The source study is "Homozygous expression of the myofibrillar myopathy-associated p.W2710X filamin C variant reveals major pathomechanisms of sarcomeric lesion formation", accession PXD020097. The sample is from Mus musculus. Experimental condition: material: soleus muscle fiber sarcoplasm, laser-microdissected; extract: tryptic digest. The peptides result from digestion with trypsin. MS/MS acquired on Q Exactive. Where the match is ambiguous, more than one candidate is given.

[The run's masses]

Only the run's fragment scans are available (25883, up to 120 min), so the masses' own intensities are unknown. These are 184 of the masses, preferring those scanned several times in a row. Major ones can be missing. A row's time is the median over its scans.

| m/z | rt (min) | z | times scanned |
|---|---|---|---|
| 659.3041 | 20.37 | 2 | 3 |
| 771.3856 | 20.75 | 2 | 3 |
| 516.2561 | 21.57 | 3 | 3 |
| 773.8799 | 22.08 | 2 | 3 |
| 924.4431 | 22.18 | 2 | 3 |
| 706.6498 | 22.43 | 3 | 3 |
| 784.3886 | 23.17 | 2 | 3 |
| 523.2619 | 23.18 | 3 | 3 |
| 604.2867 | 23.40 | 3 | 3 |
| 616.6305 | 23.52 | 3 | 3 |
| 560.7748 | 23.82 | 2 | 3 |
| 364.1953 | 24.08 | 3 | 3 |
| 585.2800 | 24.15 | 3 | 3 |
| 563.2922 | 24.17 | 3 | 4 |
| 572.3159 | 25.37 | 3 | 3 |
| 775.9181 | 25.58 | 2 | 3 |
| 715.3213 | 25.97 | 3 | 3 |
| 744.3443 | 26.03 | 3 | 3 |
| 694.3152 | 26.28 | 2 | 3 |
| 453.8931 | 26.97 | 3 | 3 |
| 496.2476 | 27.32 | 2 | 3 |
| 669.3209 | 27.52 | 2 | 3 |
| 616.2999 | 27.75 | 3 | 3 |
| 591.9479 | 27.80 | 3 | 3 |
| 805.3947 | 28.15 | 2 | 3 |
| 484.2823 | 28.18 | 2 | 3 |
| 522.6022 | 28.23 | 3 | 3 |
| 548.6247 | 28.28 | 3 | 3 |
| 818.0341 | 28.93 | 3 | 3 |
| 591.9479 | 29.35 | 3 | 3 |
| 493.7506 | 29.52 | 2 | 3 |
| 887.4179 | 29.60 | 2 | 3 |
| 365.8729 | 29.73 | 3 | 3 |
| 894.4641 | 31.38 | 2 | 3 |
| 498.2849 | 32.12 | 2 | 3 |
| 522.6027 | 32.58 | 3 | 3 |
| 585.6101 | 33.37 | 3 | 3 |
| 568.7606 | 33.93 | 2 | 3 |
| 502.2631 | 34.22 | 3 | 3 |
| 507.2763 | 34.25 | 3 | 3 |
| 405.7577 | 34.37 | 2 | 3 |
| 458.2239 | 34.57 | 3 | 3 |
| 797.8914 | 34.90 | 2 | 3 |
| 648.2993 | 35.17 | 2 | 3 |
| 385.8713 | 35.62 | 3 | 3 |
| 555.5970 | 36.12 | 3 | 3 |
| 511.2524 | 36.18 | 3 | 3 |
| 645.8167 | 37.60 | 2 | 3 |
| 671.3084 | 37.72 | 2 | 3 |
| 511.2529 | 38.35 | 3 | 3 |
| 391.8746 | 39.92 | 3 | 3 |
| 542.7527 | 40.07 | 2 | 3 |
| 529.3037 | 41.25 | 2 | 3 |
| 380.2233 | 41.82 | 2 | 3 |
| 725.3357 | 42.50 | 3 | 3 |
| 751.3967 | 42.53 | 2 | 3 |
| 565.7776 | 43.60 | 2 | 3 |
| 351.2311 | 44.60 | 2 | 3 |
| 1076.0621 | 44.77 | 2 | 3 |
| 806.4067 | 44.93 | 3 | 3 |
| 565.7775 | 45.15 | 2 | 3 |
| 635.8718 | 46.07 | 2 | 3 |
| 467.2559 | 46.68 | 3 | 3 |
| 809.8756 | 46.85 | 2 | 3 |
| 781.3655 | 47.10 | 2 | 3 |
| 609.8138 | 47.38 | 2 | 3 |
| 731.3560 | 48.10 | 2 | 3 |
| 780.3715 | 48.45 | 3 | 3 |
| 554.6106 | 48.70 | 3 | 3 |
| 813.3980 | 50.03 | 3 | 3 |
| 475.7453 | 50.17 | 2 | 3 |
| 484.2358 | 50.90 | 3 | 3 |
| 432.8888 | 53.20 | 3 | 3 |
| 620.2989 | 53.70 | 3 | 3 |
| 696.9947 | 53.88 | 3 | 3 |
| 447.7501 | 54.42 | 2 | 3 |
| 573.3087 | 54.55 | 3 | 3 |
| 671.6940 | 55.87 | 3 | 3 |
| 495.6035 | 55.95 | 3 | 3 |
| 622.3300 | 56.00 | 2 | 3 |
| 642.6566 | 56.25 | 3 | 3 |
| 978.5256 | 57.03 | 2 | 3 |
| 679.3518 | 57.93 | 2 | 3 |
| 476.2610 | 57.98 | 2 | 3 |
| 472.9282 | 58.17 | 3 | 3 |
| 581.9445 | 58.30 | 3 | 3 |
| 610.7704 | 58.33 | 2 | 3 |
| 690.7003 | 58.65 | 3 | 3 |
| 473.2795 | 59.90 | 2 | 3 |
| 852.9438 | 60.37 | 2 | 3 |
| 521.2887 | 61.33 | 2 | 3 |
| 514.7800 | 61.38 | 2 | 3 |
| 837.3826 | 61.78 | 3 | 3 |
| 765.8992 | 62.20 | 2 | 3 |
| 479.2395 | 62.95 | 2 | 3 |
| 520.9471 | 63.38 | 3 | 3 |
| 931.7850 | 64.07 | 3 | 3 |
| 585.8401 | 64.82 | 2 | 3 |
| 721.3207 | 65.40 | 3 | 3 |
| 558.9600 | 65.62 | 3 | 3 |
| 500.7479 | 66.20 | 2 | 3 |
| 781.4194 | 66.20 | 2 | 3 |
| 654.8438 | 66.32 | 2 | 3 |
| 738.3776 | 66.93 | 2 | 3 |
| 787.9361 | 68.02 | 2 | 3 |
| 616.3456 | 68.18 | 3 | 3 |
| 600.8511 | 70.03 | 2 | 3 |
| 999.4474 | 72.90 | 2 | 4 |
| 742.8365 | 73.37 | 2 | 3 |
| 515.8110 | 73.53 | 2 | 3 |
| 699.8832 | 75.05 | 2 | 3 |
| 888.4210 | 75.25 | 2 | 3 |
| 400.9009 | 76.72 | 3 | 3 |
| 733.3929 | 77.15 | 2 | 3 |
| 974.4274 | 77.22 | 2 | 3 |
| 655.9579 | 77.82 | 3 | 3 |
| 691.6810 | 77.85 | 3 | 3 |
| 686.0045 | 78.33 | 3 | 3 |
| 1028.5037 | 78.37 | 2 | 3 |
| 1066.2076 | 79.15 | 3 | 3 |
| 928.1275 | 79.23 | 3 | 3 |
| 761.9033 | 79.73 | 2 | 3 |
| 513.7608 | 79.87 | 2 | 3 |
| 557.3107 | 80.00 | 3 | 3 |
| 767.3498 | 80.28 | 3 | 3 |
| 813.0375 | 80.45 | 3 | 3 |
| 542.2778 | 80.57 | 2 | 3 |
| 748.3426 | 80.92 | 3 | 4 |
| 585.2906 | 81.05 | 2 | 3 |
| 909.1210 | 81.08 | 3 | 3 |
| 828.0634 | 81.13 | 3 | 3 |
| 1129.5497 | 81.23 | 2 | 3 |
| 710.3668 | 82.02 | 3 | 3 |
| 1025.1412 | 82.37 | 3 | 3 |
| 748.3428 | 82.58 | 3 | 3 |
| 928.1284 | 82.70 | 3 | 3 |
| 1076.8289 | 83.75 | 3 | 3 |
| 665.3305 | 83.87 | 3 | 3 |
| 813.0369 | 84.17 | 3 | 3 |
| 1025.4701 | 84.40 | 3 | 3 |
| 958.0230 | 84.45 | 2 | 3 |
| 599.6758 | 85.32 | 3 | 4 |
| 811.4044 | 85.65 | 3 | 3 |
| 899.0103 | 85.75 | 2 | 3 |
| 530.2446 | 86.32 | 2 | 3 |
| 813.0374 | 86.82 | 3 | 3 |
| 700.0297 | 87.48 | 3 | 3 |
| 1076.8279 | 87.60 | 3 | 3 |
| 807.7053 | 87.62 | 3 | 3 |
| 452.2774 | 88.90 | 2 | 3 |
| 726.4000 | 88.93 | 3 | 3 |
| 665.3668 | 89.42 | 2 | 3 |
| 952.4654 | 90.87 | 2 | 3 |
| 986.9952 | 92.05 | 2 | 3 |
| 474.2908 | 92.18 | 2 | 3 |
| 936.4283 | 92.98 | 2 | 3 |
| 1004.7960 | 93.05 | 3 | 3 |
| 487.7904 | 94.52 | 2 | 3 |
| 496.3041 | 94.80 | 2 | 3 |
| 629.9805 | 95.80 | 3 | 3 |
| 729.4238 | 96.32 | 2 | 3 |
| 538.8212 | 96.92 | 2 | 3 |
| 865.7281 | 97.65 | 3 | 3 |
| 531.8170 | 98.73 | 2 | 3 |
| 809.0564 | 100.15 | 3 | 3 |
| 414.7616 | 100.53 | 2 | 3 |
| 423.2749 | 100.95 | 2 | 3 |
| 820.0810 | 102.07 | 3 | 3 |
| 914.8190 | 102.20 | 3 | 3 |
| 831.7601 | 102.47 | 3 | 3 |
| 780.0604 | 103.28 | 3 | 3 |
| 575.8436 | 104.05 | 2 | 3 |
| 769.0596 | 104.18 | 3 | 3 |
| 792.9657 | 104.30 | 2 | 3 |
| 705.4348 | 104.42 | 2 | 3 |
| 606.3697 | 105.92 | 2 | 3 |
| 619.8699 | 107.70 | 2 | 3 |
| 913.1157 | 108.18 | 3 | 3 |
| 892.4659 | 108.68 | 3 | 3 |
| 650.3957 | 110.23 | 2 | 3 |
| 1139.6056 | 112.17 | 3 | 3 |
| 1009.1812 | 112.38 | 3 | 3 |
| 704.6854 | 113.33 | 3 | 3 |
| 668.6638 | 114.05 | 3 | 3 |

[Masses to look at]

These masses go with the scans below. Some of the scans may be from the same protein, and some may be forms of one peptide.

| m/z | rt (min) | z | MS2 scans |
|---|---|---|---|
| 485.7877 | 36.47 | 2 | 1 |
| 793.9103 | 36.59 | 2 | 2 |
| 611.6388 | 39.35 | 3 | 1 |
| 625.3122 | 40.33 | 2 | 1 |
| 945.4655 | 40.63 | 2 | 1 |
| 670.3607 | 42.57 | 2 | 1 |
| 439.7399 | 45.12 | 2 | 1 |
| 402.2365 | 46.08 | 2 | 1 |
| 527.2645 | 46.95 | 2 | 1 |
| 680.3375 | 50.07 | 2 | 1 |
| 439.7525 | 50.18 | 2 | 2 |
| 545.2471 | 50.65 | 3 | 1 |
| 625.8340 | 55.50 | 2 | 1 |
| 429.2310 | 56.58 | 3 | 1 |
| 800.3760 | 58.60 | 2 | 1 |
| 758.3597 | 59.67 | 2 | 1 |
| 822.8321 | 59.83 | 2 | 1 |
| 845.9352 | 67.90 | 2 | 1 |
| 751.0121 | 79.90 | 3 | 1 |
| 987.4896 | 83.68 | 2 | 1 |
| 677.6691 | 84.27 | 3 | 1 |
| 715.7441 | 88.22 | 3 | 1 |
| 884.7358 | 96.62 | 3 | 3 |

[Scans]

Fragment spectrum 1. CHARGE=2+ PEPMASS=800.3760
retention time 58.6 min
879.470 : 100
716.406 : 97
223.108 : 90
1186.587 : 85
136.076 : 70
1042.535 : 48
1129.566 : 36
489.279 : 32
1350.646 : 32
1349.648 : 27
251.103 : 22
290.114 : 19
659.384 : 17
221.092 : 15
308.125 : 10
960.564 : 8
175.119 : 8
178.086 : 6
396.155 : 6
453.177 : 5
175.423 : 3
Ion assignments: y1 +R at 175.119, y5 at 489.279, y7 +GL at 659.384, y8 +G at 716.406, y9 +Y at 879.470, y10 +Y at 1042.535, y11 +S at 1129.566, y12 +G at 1186.587, y13 +Y at 1349.648, b2 +SY at 251.103, b3-H2O at 396.155, b4-H2O at 453.177, a2 at 223.108, int(YG) at 221.092, int(YGS-H2O) at 290.114, int(YGS) at 308.125, immonium Y at 136.076, y13 iso1 at 1350.646
Candidate sequences: {"SYYGSYYGGLGSGIR": "99%"}

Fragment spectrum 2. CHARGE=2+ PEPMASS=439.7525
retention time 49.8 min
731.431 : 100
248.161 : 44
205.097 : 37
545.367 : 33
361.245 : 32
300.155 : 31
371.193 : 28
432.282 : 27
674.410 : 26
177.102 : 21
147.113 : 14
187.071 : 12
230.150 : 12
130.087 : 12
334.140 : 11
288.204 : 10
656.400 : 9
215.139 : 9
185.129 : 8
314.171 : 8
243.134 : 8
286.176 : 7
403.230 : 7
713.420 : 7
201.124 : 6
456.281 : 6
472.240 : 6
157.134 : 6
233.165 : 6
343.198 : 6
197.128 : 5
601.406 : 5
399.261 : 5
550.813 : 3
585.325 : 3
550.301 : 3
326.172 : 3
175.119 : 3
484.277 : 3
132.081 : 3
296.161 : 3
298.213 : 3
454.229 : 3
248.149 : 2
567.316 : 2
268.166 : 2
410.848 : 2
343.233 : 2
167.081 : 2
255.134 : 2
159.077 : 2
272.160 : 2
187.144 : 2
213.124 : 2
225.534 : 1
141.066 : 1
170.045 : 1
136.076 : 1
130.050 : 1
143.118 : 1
Ion assignments: y1 +K at 147.113, y2 +T at 248.161, y3 +L at 361.245, y4 +A at 432.282, y5 +L at 545.367, y6 +E at 674.410, y7 +G at 731.431, b2 +FG at 205.097, b3 +E at 334.140, y1-NH3 at 130.087, y2-H2O at 230.150, y3-H2O at 343.233, y6-H2O at 656.400, y7-H2O at 713.420, a2 at 177.102, int(LA-CO) at 157.134, int(GE-CO) at 159.077, int(LA) at 185.129, int(GE) at 187.071, int(LT-CO) at 187.144, int(LT-H2O) at 197.128, int(LT) at 215.139, int(EL) at 243.134, int(ALT-H2O) at 268.166, int(ALT) at 286.176, int(ELA-H2O) at 296.161, int(LAL) at 298.213, int(GEL) at 300.155, int(ELA) at 314.171, int(GELA) at 371.193, int(LALT) at 399.261
Candidate sequences: {"FGELALTK": "99%"}

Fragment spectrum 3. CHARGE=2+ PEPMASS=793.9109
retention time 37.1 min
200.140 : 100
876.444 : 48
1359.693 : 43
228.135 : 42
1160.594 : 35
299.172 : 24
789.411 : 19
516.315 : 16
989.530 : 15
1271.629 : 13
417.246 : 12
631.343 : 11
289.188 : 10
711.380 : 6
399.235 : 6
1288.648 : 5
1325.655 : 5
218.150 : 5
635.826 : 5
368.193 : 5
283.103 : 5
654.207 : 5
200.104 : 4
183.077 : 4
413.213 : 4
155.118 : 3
Ion assignments: y2 +AK at 218.150, y3 +A at 289.188, y4 +Q at 417.246, y5 +V at 516.315, y6 +D at 631.343, y8 +SA at 789.411, y9 +S at 876.444, y10 +L at 989.530, y12 +GN at 1160.594, y13 +Q at 1288.648, y14 +A at 1359.693, b2 +(+57.02)-AV at 228.135, b3 +A at 299.172, b7 at 711.380, y4-H2O at 399.235, y13-NH3 at 1271.629, y13-H2O^2+ at 635.826, a2 at 200.140, int(AQ) at 200.104, int(QGNL) at 413.213
Candidate sequences: {"(+57.02)-AVAQGNLSSADVQAAK": "65%", "other": "35%"}

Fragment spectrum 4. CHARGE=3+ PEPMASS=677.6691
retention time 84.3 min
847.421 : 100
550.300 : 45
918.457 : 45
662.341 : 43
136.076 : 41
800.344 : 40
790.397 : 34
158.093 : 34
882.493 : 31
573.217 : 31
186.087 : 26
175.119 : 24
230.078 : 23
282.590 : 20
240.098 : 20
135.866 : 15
Ion assignments: y1 +R at 175.119, y5 at 662.341, y7 +GA at 790.397, y8 +G at 847.421, y9 +A at 918.457, b2 +(+57.02)-GA at 186.087, b5 +EEE at 573.217, b7 +VQ at 800.344, a2 at 158.093
Candidate sequences: {"(+57.02)-GAEEEVQVTLAGGAPWGFR": "35%", "other": "65%"}

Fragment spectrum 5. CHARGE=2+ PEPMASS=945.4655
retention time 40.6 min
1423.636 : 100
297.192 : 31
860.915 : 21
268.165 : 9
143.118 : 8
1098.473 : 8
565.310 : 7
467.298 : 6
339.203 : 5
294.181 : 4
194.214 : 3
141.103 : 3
Ion assignments: y4 at 565.310, y9 at 1098.473, y12 +PEV at 1423.636, b2 +(+57.02)-LP at 268.165, b3 +A at 339.203, b4 +K at 467.298, a1 at 143.118, int(PAK) at 297.192
Candidate sequences: {"(+57.02)-LPAKPEVSSDEDVQYR": "40%", "other": "60%"}

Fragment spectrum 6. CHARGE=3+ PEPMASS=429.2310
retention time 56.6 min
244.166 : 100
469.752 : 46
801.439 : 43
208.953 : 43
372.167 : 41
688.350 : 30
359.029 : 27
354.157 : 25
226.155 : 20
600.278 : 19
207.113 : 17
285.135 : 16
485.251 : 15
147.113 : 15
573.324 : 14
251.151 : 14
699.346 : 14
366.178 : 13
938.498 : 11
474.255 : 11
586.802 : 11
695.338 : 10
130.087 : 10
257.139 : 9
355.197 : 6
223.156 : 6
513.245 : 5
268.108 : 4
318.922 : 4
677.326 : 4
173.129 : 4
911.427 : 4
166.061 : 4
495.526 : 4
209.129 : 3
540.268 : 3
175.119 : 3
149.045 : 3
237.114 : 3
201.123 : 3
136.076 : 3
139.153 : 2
Ion assignments: y1 +K at 147.113, y2 +P at 244.166, y4 +TE at 474.255, y5 +V at 573.324, y6 +D at 688.350, y7 +L at 801.439, y8 +H at 938.498, y8^2+ at 469.752, y10^2+ +SF at 586.802, b2 +LS at 201.123, b4 +FH at 485.251, y1-NH3 at 130.087, y2-H2O at 226.155, y3-H2O at 355.197, a2 at 173.129, int(HL-CO) at 223.156, int(HL) at 251.151, int(FH-CO) at 257.139, int(FH) at 285.135, int(SFH-H2O) at 354.157, int(HLD) at 366.178, int(SFH) at 372.167, int(FHLD) at 513.245
Candidate sequences: {"LSFHLDVTEPK": "99%"}

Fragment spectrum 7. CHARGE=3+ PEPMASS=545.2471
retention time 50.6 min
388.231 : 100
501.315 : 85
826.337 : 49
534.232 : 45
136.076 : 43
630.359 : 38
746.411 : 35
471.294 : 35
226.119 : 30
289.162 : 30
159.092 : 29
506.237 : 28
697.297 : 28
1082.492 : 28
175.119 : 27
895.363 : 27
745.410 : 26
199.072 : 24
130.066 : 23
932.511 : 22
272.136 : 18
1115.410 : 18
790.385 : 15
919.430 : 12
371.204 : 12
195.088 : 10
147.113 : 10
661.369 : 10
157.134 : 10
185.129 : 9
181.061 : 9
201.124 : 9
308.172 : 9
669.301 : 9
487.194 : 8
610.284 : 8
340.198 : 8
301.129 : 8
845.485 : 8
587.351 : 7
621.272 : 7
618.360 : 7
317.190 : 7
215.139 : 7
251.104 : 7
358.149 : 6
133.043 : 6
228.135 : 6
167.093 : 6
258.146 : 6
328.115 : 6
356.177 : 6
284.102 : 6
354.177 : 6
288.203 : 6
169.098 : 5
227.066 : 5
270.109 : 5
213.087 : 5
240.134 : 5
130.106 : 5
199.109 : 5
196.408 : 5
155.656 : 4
Ion assignments: y1 +R at 175.119, y2 +N at 289.162, y3 +V at 388.231, y4 +L at 501.315, y5 +E at 630.359, y6 +C(+57.02) at 790.385, y7 +E at 919.430, y8 +Y at 1082.492, y9^2+ +H at 610.284, y2-NH3 at 272.136, y3-NH3 at 371.204, b2-H2O at 227.066, b5-H2O at 534.232, b6-H2O at 697.297, b7-H2O at 826.337, b9-H2O at 1115.410, int(GH-CO) at 167.093, int(GH) at 195.088, int(HY) at 301.129, int(LGH) at 308.172, int(GHY) at 358.149, int(GHYE) at 487.194, immonium C(cam) at 133.043, immonium Y at 136.076
Candidate sequences: {"EDLGHYEC(+57.02)ELVNR": "99%"}

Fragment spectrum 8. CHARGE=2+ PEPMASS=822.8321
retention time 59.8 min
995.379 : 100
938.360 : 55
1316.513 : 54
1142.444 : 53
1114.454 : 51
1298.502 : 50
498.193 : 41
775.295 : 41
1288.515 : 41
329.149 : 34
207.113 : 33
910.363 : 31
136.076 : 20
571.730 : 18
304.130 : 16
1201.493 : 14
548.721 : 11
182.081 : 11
Ion assignments: y1 +Y at 182.081, y2 +F at 329.149, b7 at 775.295, b8 +Y at 938.360, b9 +G at 995.379, b9^2+ at 498.193, b10 +F at 1142.444, b10^2+ at 571.730, b12 +SS at 1316.513, b12-H2O at 1298.502, a8 at 910.363, a10 at 1114.454, a12 at 1288.515, immonium Y at 136.076
Candidate sequences: {"RPSC(+57.02)C(+57.02)GGYGFSSFY": "90%"}

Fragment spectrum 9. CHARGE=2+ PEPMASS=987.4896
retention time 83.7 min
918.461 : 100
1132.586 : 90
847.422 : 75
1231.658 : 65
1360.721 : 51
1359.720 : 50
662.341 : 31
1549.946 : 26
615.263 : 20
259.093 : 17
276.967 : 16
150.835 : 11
Ion assignments: y5 at 662.341, y8 +GGA at 847.422, y9 +A at 918.461, y11 +TL at 1132.586, y12 +V at 1231.658, y13 +Q at 1359.720, b6 at 615.263, int(EE) at 259.093, y13 iso1 at 1360.721
Candidate sequences: {"GAEEEVQVTLAGGAPWGFR": "90%"}

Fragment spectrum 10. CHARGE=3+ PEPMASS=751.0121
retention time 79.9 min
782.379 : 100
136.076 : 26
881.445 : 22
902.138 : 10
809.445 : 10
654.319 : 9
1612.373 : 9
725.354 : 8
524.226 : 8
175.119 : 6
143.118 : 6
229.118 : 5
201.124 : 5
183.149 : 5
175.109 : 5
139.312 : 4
Ion assignments: y1 +R at 175.119, y6 at 654.319, y7 +A at 725.354, y8 +G at 782.379, y9 +V at 881.445, int(IS) at 201.124, immonium Y at 136.076
Candidate sequences: {"EDSGQYAAYISNAVGAAYSSAR": "60%", "other": "40%"}

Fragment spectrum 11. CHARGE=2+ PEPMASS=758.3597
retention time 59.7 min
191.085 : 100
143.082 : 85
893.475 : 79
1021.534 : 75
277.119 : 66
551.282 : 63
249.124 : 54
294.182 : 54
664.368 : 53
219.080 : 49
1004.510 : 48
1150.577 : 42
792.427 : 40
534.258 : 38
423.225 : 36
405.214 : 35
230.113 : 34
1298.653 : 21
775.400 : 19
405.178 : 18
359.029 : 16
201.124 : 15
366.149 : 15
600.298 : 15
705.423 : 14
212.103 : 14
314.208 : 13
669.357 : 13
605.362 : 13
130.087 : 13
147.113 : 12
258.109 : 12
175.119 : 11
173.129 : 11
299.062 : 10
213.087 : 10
Ion assignments: y1 +K at 147.113, y2 +F at 294.182, y3 +E at 423.225, y4 +Q at 551.282, y5 +I at 664.368, y6 +Q at 792.427, y7 +T at 893.475, y8 +Q at 1021.534, y9 +E at 1150.577, b2 +SM at 219.080, b3 +F at 366.149, y1-NH3 at 130.087, y3-H2O at 405.214, y4-NH3 at 534.258, y6-NH3 at 775.400, y8-NH3 at 1004.510, a2 at 191.085, int(QT-H2O) at 212.103, int(QT) at 230.113, int(FE-CO) at 249.124, int(EQ) at 258.109, int(FE) at 277.119, int(FEQ) at 405.178
Candidate sequences: {"SMFEQTQIQEFK": "99%"}

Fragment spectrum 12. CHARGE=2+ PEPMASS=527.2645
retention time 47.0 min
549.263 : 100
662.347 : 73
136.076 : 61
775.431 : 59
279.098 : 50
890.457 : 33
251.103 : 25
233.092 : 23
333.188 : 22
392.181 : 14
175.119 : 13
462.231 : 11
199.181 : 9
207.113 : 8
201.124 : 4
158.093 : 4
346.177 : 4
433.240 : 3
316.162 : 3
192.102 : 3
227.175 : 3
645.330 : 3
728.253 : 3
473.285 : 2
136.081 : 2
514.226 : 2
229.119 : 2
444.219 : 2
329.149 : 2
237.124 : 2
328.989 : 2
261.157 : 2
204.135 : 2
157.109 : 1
Ion assignments: y1 +R at 175.119, y3 +GT at 333.188, y4 +E at 462.231, y5 +S at 549.263, y6 +L at 662.347, y7 +L at 775.431, y8 +D at 890.457, b2 +YD at 279.098, b3 +L at 392.181, y1-H2O at 157.109, y1-NH3 at 158.093, y3-NH3 at 316.162, y4-H2O at 444.219, a2 at 251.103, int(LL-CO) at 199.181, int(LS) at 201.124, int(LL) at 227.175, int(DL) at 229.119, immonium Y at 136.076
Candidate sequences: {"YDLLSEGTR": "99%"}

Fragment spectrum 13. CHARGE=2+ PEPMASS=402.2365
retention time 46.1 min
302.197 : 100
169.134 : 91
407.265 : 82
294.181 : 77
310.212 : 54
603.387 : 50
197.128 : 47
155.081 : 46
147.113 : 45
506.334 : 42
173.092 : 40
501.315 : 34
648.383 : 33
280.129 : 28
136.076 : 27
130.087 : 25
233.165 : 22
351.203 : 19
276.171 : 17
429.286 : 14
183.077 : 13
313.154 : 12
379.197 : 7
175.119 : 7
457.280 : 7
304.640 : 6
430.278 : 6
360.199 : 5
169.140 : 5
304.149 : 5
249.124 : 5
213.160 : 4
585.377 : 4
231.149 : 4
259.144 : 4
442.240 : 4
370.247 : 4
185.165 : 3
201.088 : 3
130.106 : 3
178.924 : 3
Ion assignments: y1 +K at 147.113, y2 +F at 294.181, y3 +L at 407.265, y4 +V at 506.334, y5 +P at 603.387, y5^2+ at 302.197, b2 +EA at 201.088, y1-NH3 at 130.087, y2-H2O at 276.171, b2-H2O at 183.077, b3-H2O at 280.129, b4-H2O at 379.197, a2 at 173.092, int(PV-CO) at 169.134, int(VL-CO) at 185.165, int(PV) at 197.128, int(VL) at 213.160, int(PVL) at 310.212, int(PVLF) at 457.280
Candidate sequences: {"EAPVLFK": "98%"}

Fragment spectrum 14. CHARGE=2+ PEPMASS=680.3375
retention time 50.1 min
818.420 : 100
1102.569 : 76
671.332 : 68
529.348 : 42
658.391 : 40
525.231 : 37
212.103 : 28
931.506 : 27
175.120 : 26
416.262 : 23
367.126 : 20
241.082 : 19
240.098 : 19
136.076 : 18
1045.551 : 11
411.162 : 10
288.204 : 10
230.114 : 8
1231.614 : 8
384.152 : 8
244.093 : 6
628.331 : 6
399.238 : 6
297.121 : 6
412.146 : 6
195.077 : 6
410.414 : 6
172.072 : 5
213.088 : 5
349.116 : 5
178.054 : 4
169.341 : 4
Ion assignments: y1 +R at 175.120, y2 +I at 288.204, y3 +Q at 416.262, y4 +L at 529.348, y5 +E at 658.391, y6 +C(+57.02) at 818.420, y7 +L at 931.506, y8 +N at 1045.551, y9 +G at 1102.569, y10 +E at 1231.614, y3-NH3 at 399.238, b2-H2O at 240.098, b2-NH3 at 241.082, b3-H2O at 297.121, b4-H2O at 411.162, b4-NH3 at 412.146, b5-NH3 at 525.231, a2 at 230.114, parent-H2O^2+ at 671.332, int(GN) at 172.072
Candidate sequences: {"QEGNLC(+57.02)ELQIR": "99%"}

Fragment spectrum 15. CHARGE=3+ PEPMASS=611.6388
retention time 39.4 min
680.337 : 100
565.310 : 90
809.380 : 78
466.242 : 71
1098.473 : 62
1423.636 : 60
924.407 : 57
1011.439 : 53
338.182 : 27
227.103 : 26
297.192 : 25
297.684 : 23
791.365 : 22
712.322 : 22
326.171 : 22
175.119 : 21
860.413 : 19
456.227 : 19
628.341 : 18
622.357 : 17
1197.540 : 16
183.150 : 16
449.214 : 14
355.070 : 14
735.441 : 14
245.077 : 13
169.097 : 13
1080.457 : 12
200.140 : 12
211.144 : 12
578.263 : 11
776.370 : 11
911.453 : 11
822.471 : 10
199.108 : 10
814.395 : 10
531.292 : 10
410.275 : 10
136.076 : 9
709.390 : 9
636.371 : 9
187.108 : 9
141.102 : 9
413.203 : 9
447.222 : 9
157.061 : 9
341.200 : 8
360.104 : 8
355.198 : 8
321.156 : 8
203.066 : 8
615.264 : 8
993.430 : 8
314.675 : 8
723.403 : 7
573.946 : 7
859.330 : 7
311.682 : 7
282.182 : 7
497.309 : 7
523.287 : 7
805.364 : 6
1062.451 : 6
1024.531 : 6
Ion assignments: y1 +R at 175.119, y2 +Y at 338.182, y3 +Q at 466.242, y4 +V at 565.310, y5 +D at 680.337, y6 +E at 809.380, y7 +D at 924.407, y8 +S at 1011.439, y9 +S at 1098.473, y10 +V at 1197.540, y12 +PE at 1423.636, y12^2+ at 712.322, y13^2+ +K at 776.370, y15^2+ +PA at 860.413, y15^3+ at 573.946, b2 +LP at 211.144, b3 +A at 282.182, b4 +K at 410.275, b6 +PE at 636.371, b7 +V at 735.441, b8 +S at 822.471, b10 +SD at 1024.531, y2-NH3 at 321.156, y3-NH3 at 449.214, y6-H2O at 791.365, y8-H2O at 993.430, y9-H2O at 1080.457, a2 at 183.150, int(PA-CO) at 141.102, int(PA) at 169.097, int(VS) at 187.108, int(PE-CO) at 199.108, int(AK) at 200.140, int(SD) at 203.066, int(PE) at 227.103, int(DE) at 245.077, int(PAK) at 297.192, int(PEV) at 326.171, int(KPE) at 355.198, int(DED) at 360.104, int(PEVS) at 413.203, int(PAKPE) at 523.287, int(PEVSSD) at 615.264, int(PAKPEV) at 622.357, immonium Y at 136.076
Candidate sequences: {"LPAKPEVSSDEDVQYR": "99%"}

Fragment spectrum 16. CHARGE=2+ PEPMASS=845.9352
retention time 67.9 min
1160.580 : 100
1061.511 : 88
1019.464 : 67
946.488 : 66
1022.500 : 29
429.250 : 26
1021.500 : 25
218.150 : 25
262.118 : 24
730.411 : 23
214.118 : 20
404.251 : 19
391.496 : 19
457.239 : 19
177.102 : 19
Ion assignments: y2 +AK at 218.150, y7 at 730.411, y9 +SE at 946.488, y10 +D at 1061.511, y11 +V at 1160.580, b3 +GVG at 214.118, int(GFG) at 262.118
Candidate sequences: {"GVGFGLVDSEK(+27.99)DAAVAK": "35%", "other": "65%"}

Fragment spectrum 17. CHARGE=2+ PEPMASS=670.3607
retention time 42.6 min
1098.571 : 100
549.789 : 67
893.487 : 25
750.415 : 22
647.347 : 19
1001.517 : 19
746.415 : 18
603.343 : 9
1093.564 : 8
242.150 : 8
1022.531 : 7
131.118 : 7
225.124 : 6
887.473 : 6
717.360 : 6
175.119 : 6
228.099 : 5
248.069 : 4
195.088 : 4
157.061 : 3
Ion assignments: y1 +R at 175.119, y5 at 603.343, y6 +F at 750.415, y7 +H at 887.473, y9 +GG at 1001.517, y10 +P at 1098.571, y10^2+ at 549.789, b2 +IQ at 242.150, b2-NH3 at 225.124, int(GH) at 195.088
Candidate sequences: {"IQPGGHFEVLSR": "99%"}
Probably mixed in: SC(+57.02)AEFVSGSQLR [z=2] - b2 at 248.069, y6 at 647.347, y7 at 746.415, y8 at 893.487, y9 at 1022.531, y10 at 1093.564

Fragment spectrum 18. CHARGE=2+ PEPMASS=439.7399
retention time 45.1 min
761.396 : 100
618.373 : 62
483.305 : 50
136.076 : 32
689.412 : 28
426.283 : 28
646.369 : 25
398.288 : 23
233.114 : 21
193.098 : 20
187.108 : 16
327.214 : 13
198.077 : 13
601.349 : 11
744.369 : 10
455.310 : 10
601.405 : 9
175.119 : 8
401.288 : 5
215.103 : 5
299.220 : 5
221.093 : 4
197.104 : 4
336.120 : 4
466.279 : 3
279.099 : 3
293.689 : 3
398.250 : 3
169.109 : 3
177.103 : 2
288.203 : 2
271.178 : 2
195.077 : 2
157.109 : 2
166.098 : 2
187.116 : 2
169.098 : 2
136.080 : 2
Ion assignments: y2 +DV at 233.114, b3 +RGI at 327.214, b4 +V at 426.283, b5 +G at 483.305, b6 +Y at 646.369, b7 +D at 761.396, y2-H2O at 215.103, b2-NH3 at 197.104, b5-NH3 at 466.279, b7-NH3 at 744.369, a3 at 299.220, a4 at 398.288, a5 at 455.310, a6 at 618.373, int(GY-CO) at 193.098, int(GY) at 221.093, int(YD) at 279.099, int(GYD) at 336.120, immonium Y at 136.076
Candidate sequences: {"RGIVGYDV": "99%"}

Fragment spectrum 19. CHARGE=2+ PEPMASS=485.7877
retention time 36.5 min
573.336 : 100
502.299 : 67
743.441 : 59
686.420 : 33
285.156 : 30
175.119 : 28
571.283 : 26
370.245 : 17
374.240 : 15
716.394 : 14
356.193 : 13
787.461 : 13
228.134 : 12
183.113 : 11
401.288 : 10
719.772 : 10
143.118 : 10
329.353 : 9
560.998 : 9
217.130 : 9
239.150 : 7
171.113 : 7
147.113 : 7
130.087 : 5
Ion assignments: y1 +K at 147.113, y3 +K(+27.99)A at 374.240, y5 +GA at 502.299, y6 +A at 573.336, y7 +L at 686.420, y8 +G at 743.441, b3 +GGL at 228.134, b4 +G at 285.156, y1-NH3 at 130.087, int(GL-CO) at 143.118, int(GL) at 171.113, int(AGAK(+27.99)) at 356.193
Candidate sequences: {"GGLGLAGAK(+27.99)AK": "85%", "other": "15%"}

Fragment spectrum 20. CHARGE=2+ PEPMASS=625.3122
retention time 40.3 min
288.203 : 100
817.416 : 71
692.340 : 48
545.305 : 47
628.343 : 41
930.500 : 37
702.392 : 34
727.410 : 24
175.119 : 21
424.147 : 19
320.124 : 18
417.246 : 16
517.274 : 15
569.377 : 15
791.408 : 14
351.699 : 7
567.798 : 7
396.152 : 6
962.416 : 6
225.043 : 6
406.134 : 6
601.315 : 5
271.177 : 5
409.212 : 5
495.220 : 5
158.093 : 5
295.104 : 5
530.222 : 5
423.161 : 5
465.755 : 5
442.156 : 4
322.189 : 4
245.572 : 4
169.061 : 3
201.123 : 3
Ion assignments: y1 +R at 175.119, y2 +L at 288.203, y4 +ND at 517.274, y5 +K(+57.02) at 702.392, y5^2+ at 351.699, y6 +D at 817.416, y6^2+ at 409.212, y7 +I at 930.500, y7^2+ at 465.755, y9^2+ +GF at 567.798, b3 +DGF at 320.124, b8 at 962.416, y1-NH3 at 158.093, y2-NH3 at 271.177, b5-H2O at 530.222
Candidate sequences: {"DGFIDK(+57.02)NDLR": "75%", "other": "25%"}

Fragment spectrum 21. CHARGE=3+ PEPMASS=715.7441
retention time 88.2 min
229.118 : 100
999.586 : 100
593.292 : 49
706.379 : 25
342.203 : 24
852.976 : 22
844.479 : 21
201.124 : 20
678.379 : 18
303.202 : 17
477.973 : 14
Ion assignments: y2 +K(+27.99)K at 303.202, y9 at 999.586, y16^2+ at 852.976, b2 +VE at 229.118, b3 +L at 342.203, y16-NH3^2+ at 844.479, a2 at 201.124, int(PPTPAE) at 593.292
Candidate sequences: {"VELVPPTPAEIPTAIQSVK(+27.99)K": "25%", "other": "75%"}

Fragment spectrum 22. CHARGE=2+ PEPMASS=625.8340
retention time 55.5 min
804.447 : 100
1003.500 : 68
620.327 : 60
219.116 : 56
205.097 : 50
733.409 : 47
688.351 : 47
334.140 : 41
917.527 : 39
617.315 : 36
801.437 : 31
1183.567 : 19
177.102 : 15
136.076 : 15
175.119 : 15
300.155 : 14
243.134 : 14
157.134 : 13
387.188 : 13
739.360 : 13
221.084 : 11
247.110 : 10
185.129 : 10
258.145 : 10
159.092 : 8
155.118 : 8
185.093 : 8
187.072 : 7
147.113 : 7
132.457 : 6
Against scan 2, the neutral mass is about 372.16 Da heavier. Recurring here: scan 2's b2, b3 and y1. Shifted by that mass: that scan's y2 to 620.327 (y5 here), y3 to 733.409 (y6 here), y4 to 804.447 (y7 here), y5 to 917.527 (y8 here).
Ion assignments: y1 +K at 147.113, y5 at 620.327, y6 +L at 733.409, y7 +A at 804.447, y8 +L at 917.527, b2 +FG at 205.097, b3 +E at 334.140, a2 at 177.102, int(LA-CO) at 157.134, int(LA) at 185.129, int(GE) at 187.072, int(EL) at 243.134, int(TK(+27.99)) at 258.145, int(GEL) at 300.155, int(TK(+27.99)E) at 387.188
Candidate sequences: {"FGELALTK(+27.99)ESK": "75%", "FGELALTKESK(+27.99)": "10%", "other": "15%"}
These differ only in where the modification sits.

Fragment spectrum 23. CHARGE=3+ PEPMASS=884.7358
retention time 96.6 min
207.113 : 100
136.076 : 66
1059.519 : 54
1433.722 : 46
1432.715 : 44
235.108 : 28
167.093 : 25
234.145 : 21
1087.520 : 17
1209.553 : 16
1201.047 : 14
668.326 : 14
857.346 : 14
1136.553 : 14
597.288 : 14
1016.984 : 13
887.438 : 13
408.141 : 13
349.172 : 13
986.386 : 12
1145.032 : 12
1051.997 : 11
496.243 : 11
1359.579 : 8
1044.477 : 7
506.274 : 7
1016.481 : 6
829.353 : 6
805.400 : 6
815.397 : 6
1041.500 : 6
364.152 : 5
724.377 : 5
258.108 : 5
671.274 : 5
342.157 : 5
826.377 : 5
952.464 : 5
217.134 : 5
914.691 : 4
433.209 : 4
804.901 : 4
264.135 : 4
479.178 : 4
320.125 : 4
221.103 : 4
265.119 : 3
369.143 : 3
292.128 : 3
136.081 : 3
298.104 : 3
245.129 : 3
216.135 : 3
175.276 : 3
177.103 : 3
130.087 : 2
Ion assignments: y2 +SK at 234.145, y3 +D at 349.172, y4 +F at 496.243, y5 +T at 597.288, y6 +A at 668.326, y7 +F at 815.397, y9 +PF at 1059.519, y12 +PYI at 1432.715, y14^2+ +FH(+57.02) at 887.438, y16^2+ +EE at 1016.481, y17^2+ +A at 1051.997, y18^2+ +A at 1087.520, y19^2+ +D at 1145.032, y20^2+ +E at 1209.553, b2 +AY at 235.108, b3 +E at 364.152, b4 +D at 479.178, y1-NH3 at 130.087, y2-H2O at 216.135, y9-H2O at 1041.500, y13-H2O^2+ at 804.901, a2 at 207.113, int(PF-CO) at 217.134, int(PF) at 245.129, int(DAA) at 258.108, int(FH(+57.02)) at 342.157, int(YED) at 408.141, immonium Y at 136.076, y13-H2O^2+ iso1 at 805.400, y16^2+ iso1 at 1016.984, y12 iso1 at 1433.722
Candidate sequences: {"AYEDAAEEFH(+57.02)PYIPFFATFDSK": "70%", "other": "30%"}

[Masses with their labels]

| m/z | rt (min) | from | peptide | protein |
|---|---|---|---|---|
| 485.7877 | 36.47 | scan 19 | GGLGLAGAK(+27.99)AK | Uqcrc2 |
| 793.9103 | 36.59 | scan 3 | (+57.02)-AVAQGNLSSADVQAAK (uncertain) | Uqcrc2, if the peptide is right |
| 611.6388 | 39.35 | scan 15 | LPAKPEVSSDEDVQYR | Hadha |
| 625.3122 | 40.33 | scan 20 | DGFIDK(+57.02)NDLR (uncertain) | Myl2, if the peptide is right |
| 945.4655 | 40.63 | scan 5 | (+57.02)-LPAKPEVSSDEDVQYR (only a guess) | Hadha, if the peptide is right |
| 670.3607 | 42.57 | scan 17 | IQPGGHFEVLSR | Obscn |
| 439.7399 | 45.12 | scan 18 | RGIVGYDV | Atp5mg |
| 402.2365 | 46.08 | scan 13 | EAPVLFK | Obscn |
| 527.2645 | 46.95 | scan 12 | YDLLSEGTR | Obscn |
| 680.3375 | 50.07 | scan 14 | QEGNLC(+57.02)ELQIR | Obscn |
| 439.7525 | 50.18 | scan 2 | FGELALTK | Hadha |
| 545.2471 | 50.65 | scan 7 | EDLGHYEC(+57.02)ELVNR | Obscn |
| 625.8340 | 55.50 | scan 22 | FGELALTK(+27.99)ESK (site uncertain) | Hadha |
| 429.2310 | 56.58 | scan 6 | LSFHLDVTEPK | Obscn |
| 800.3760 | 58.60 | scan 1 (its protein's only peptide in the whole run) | SYYGSYYGGLGSGIR | Krtap19-5 (or a close relative), a contaminant (rests on one peptide) |
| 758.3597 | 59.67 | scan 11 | SMFEQTQIQEFK | Myl2 |
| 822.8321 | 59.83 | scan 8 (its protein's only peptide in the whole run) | RPSC(+57.02)C(+57.02)GGYGFSSFY | Krtap16-3 (or a close relative), a contaminant (rests on one peptide) |
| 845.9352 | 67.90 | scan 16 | GVGFGLVDSEK(+27.99)DAAVAK (only a guess) | Casq1, if the peptide is right |
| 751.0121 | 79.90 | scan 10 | EDSGQYAAYISNAVGAAYSSAR (uncertain) | Obscn, if the peptide is right |
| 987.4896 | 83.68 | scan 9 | GAEEEVQVTLAGGAPWGFR | Synpo2l |
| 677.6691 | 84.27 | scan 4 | (+57.02)-GAEEEVQVTLAGGAPWGFR (only a guess) | Synpo2l, if the peptide is right |
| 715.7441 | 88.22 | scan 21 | VELVPPTPAEIPTAIQSVK(+27.99)K (only a guess) | Atp5mg, if the peptide is right |
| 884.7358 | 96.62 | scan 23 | AYEDAAEEFH(+57.02)PYIPFFATFDSK (uncertain) | Casq1, if the peptide is right |

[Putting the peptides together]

- Scans 2, 15 and 22: 3 peptides of Trifunctional enzyme subunit alpha, mitochondrial (Hadha, Q8BMS1). These scans cover residues 327-337 and 661-676 of its 763 residues. Scan 5 may belong here too.
- Scans 6, 7, 12, 13, 14 and 17: 6 peptides of Obscurin (Obscn, A2AAJ9). These scans cover residues 1310-1320, 2418-2424, 3304-3312, 4707-4717, 5611-5622 and 7124-7136 of its 8886 residues. Scan 10 may belong here too.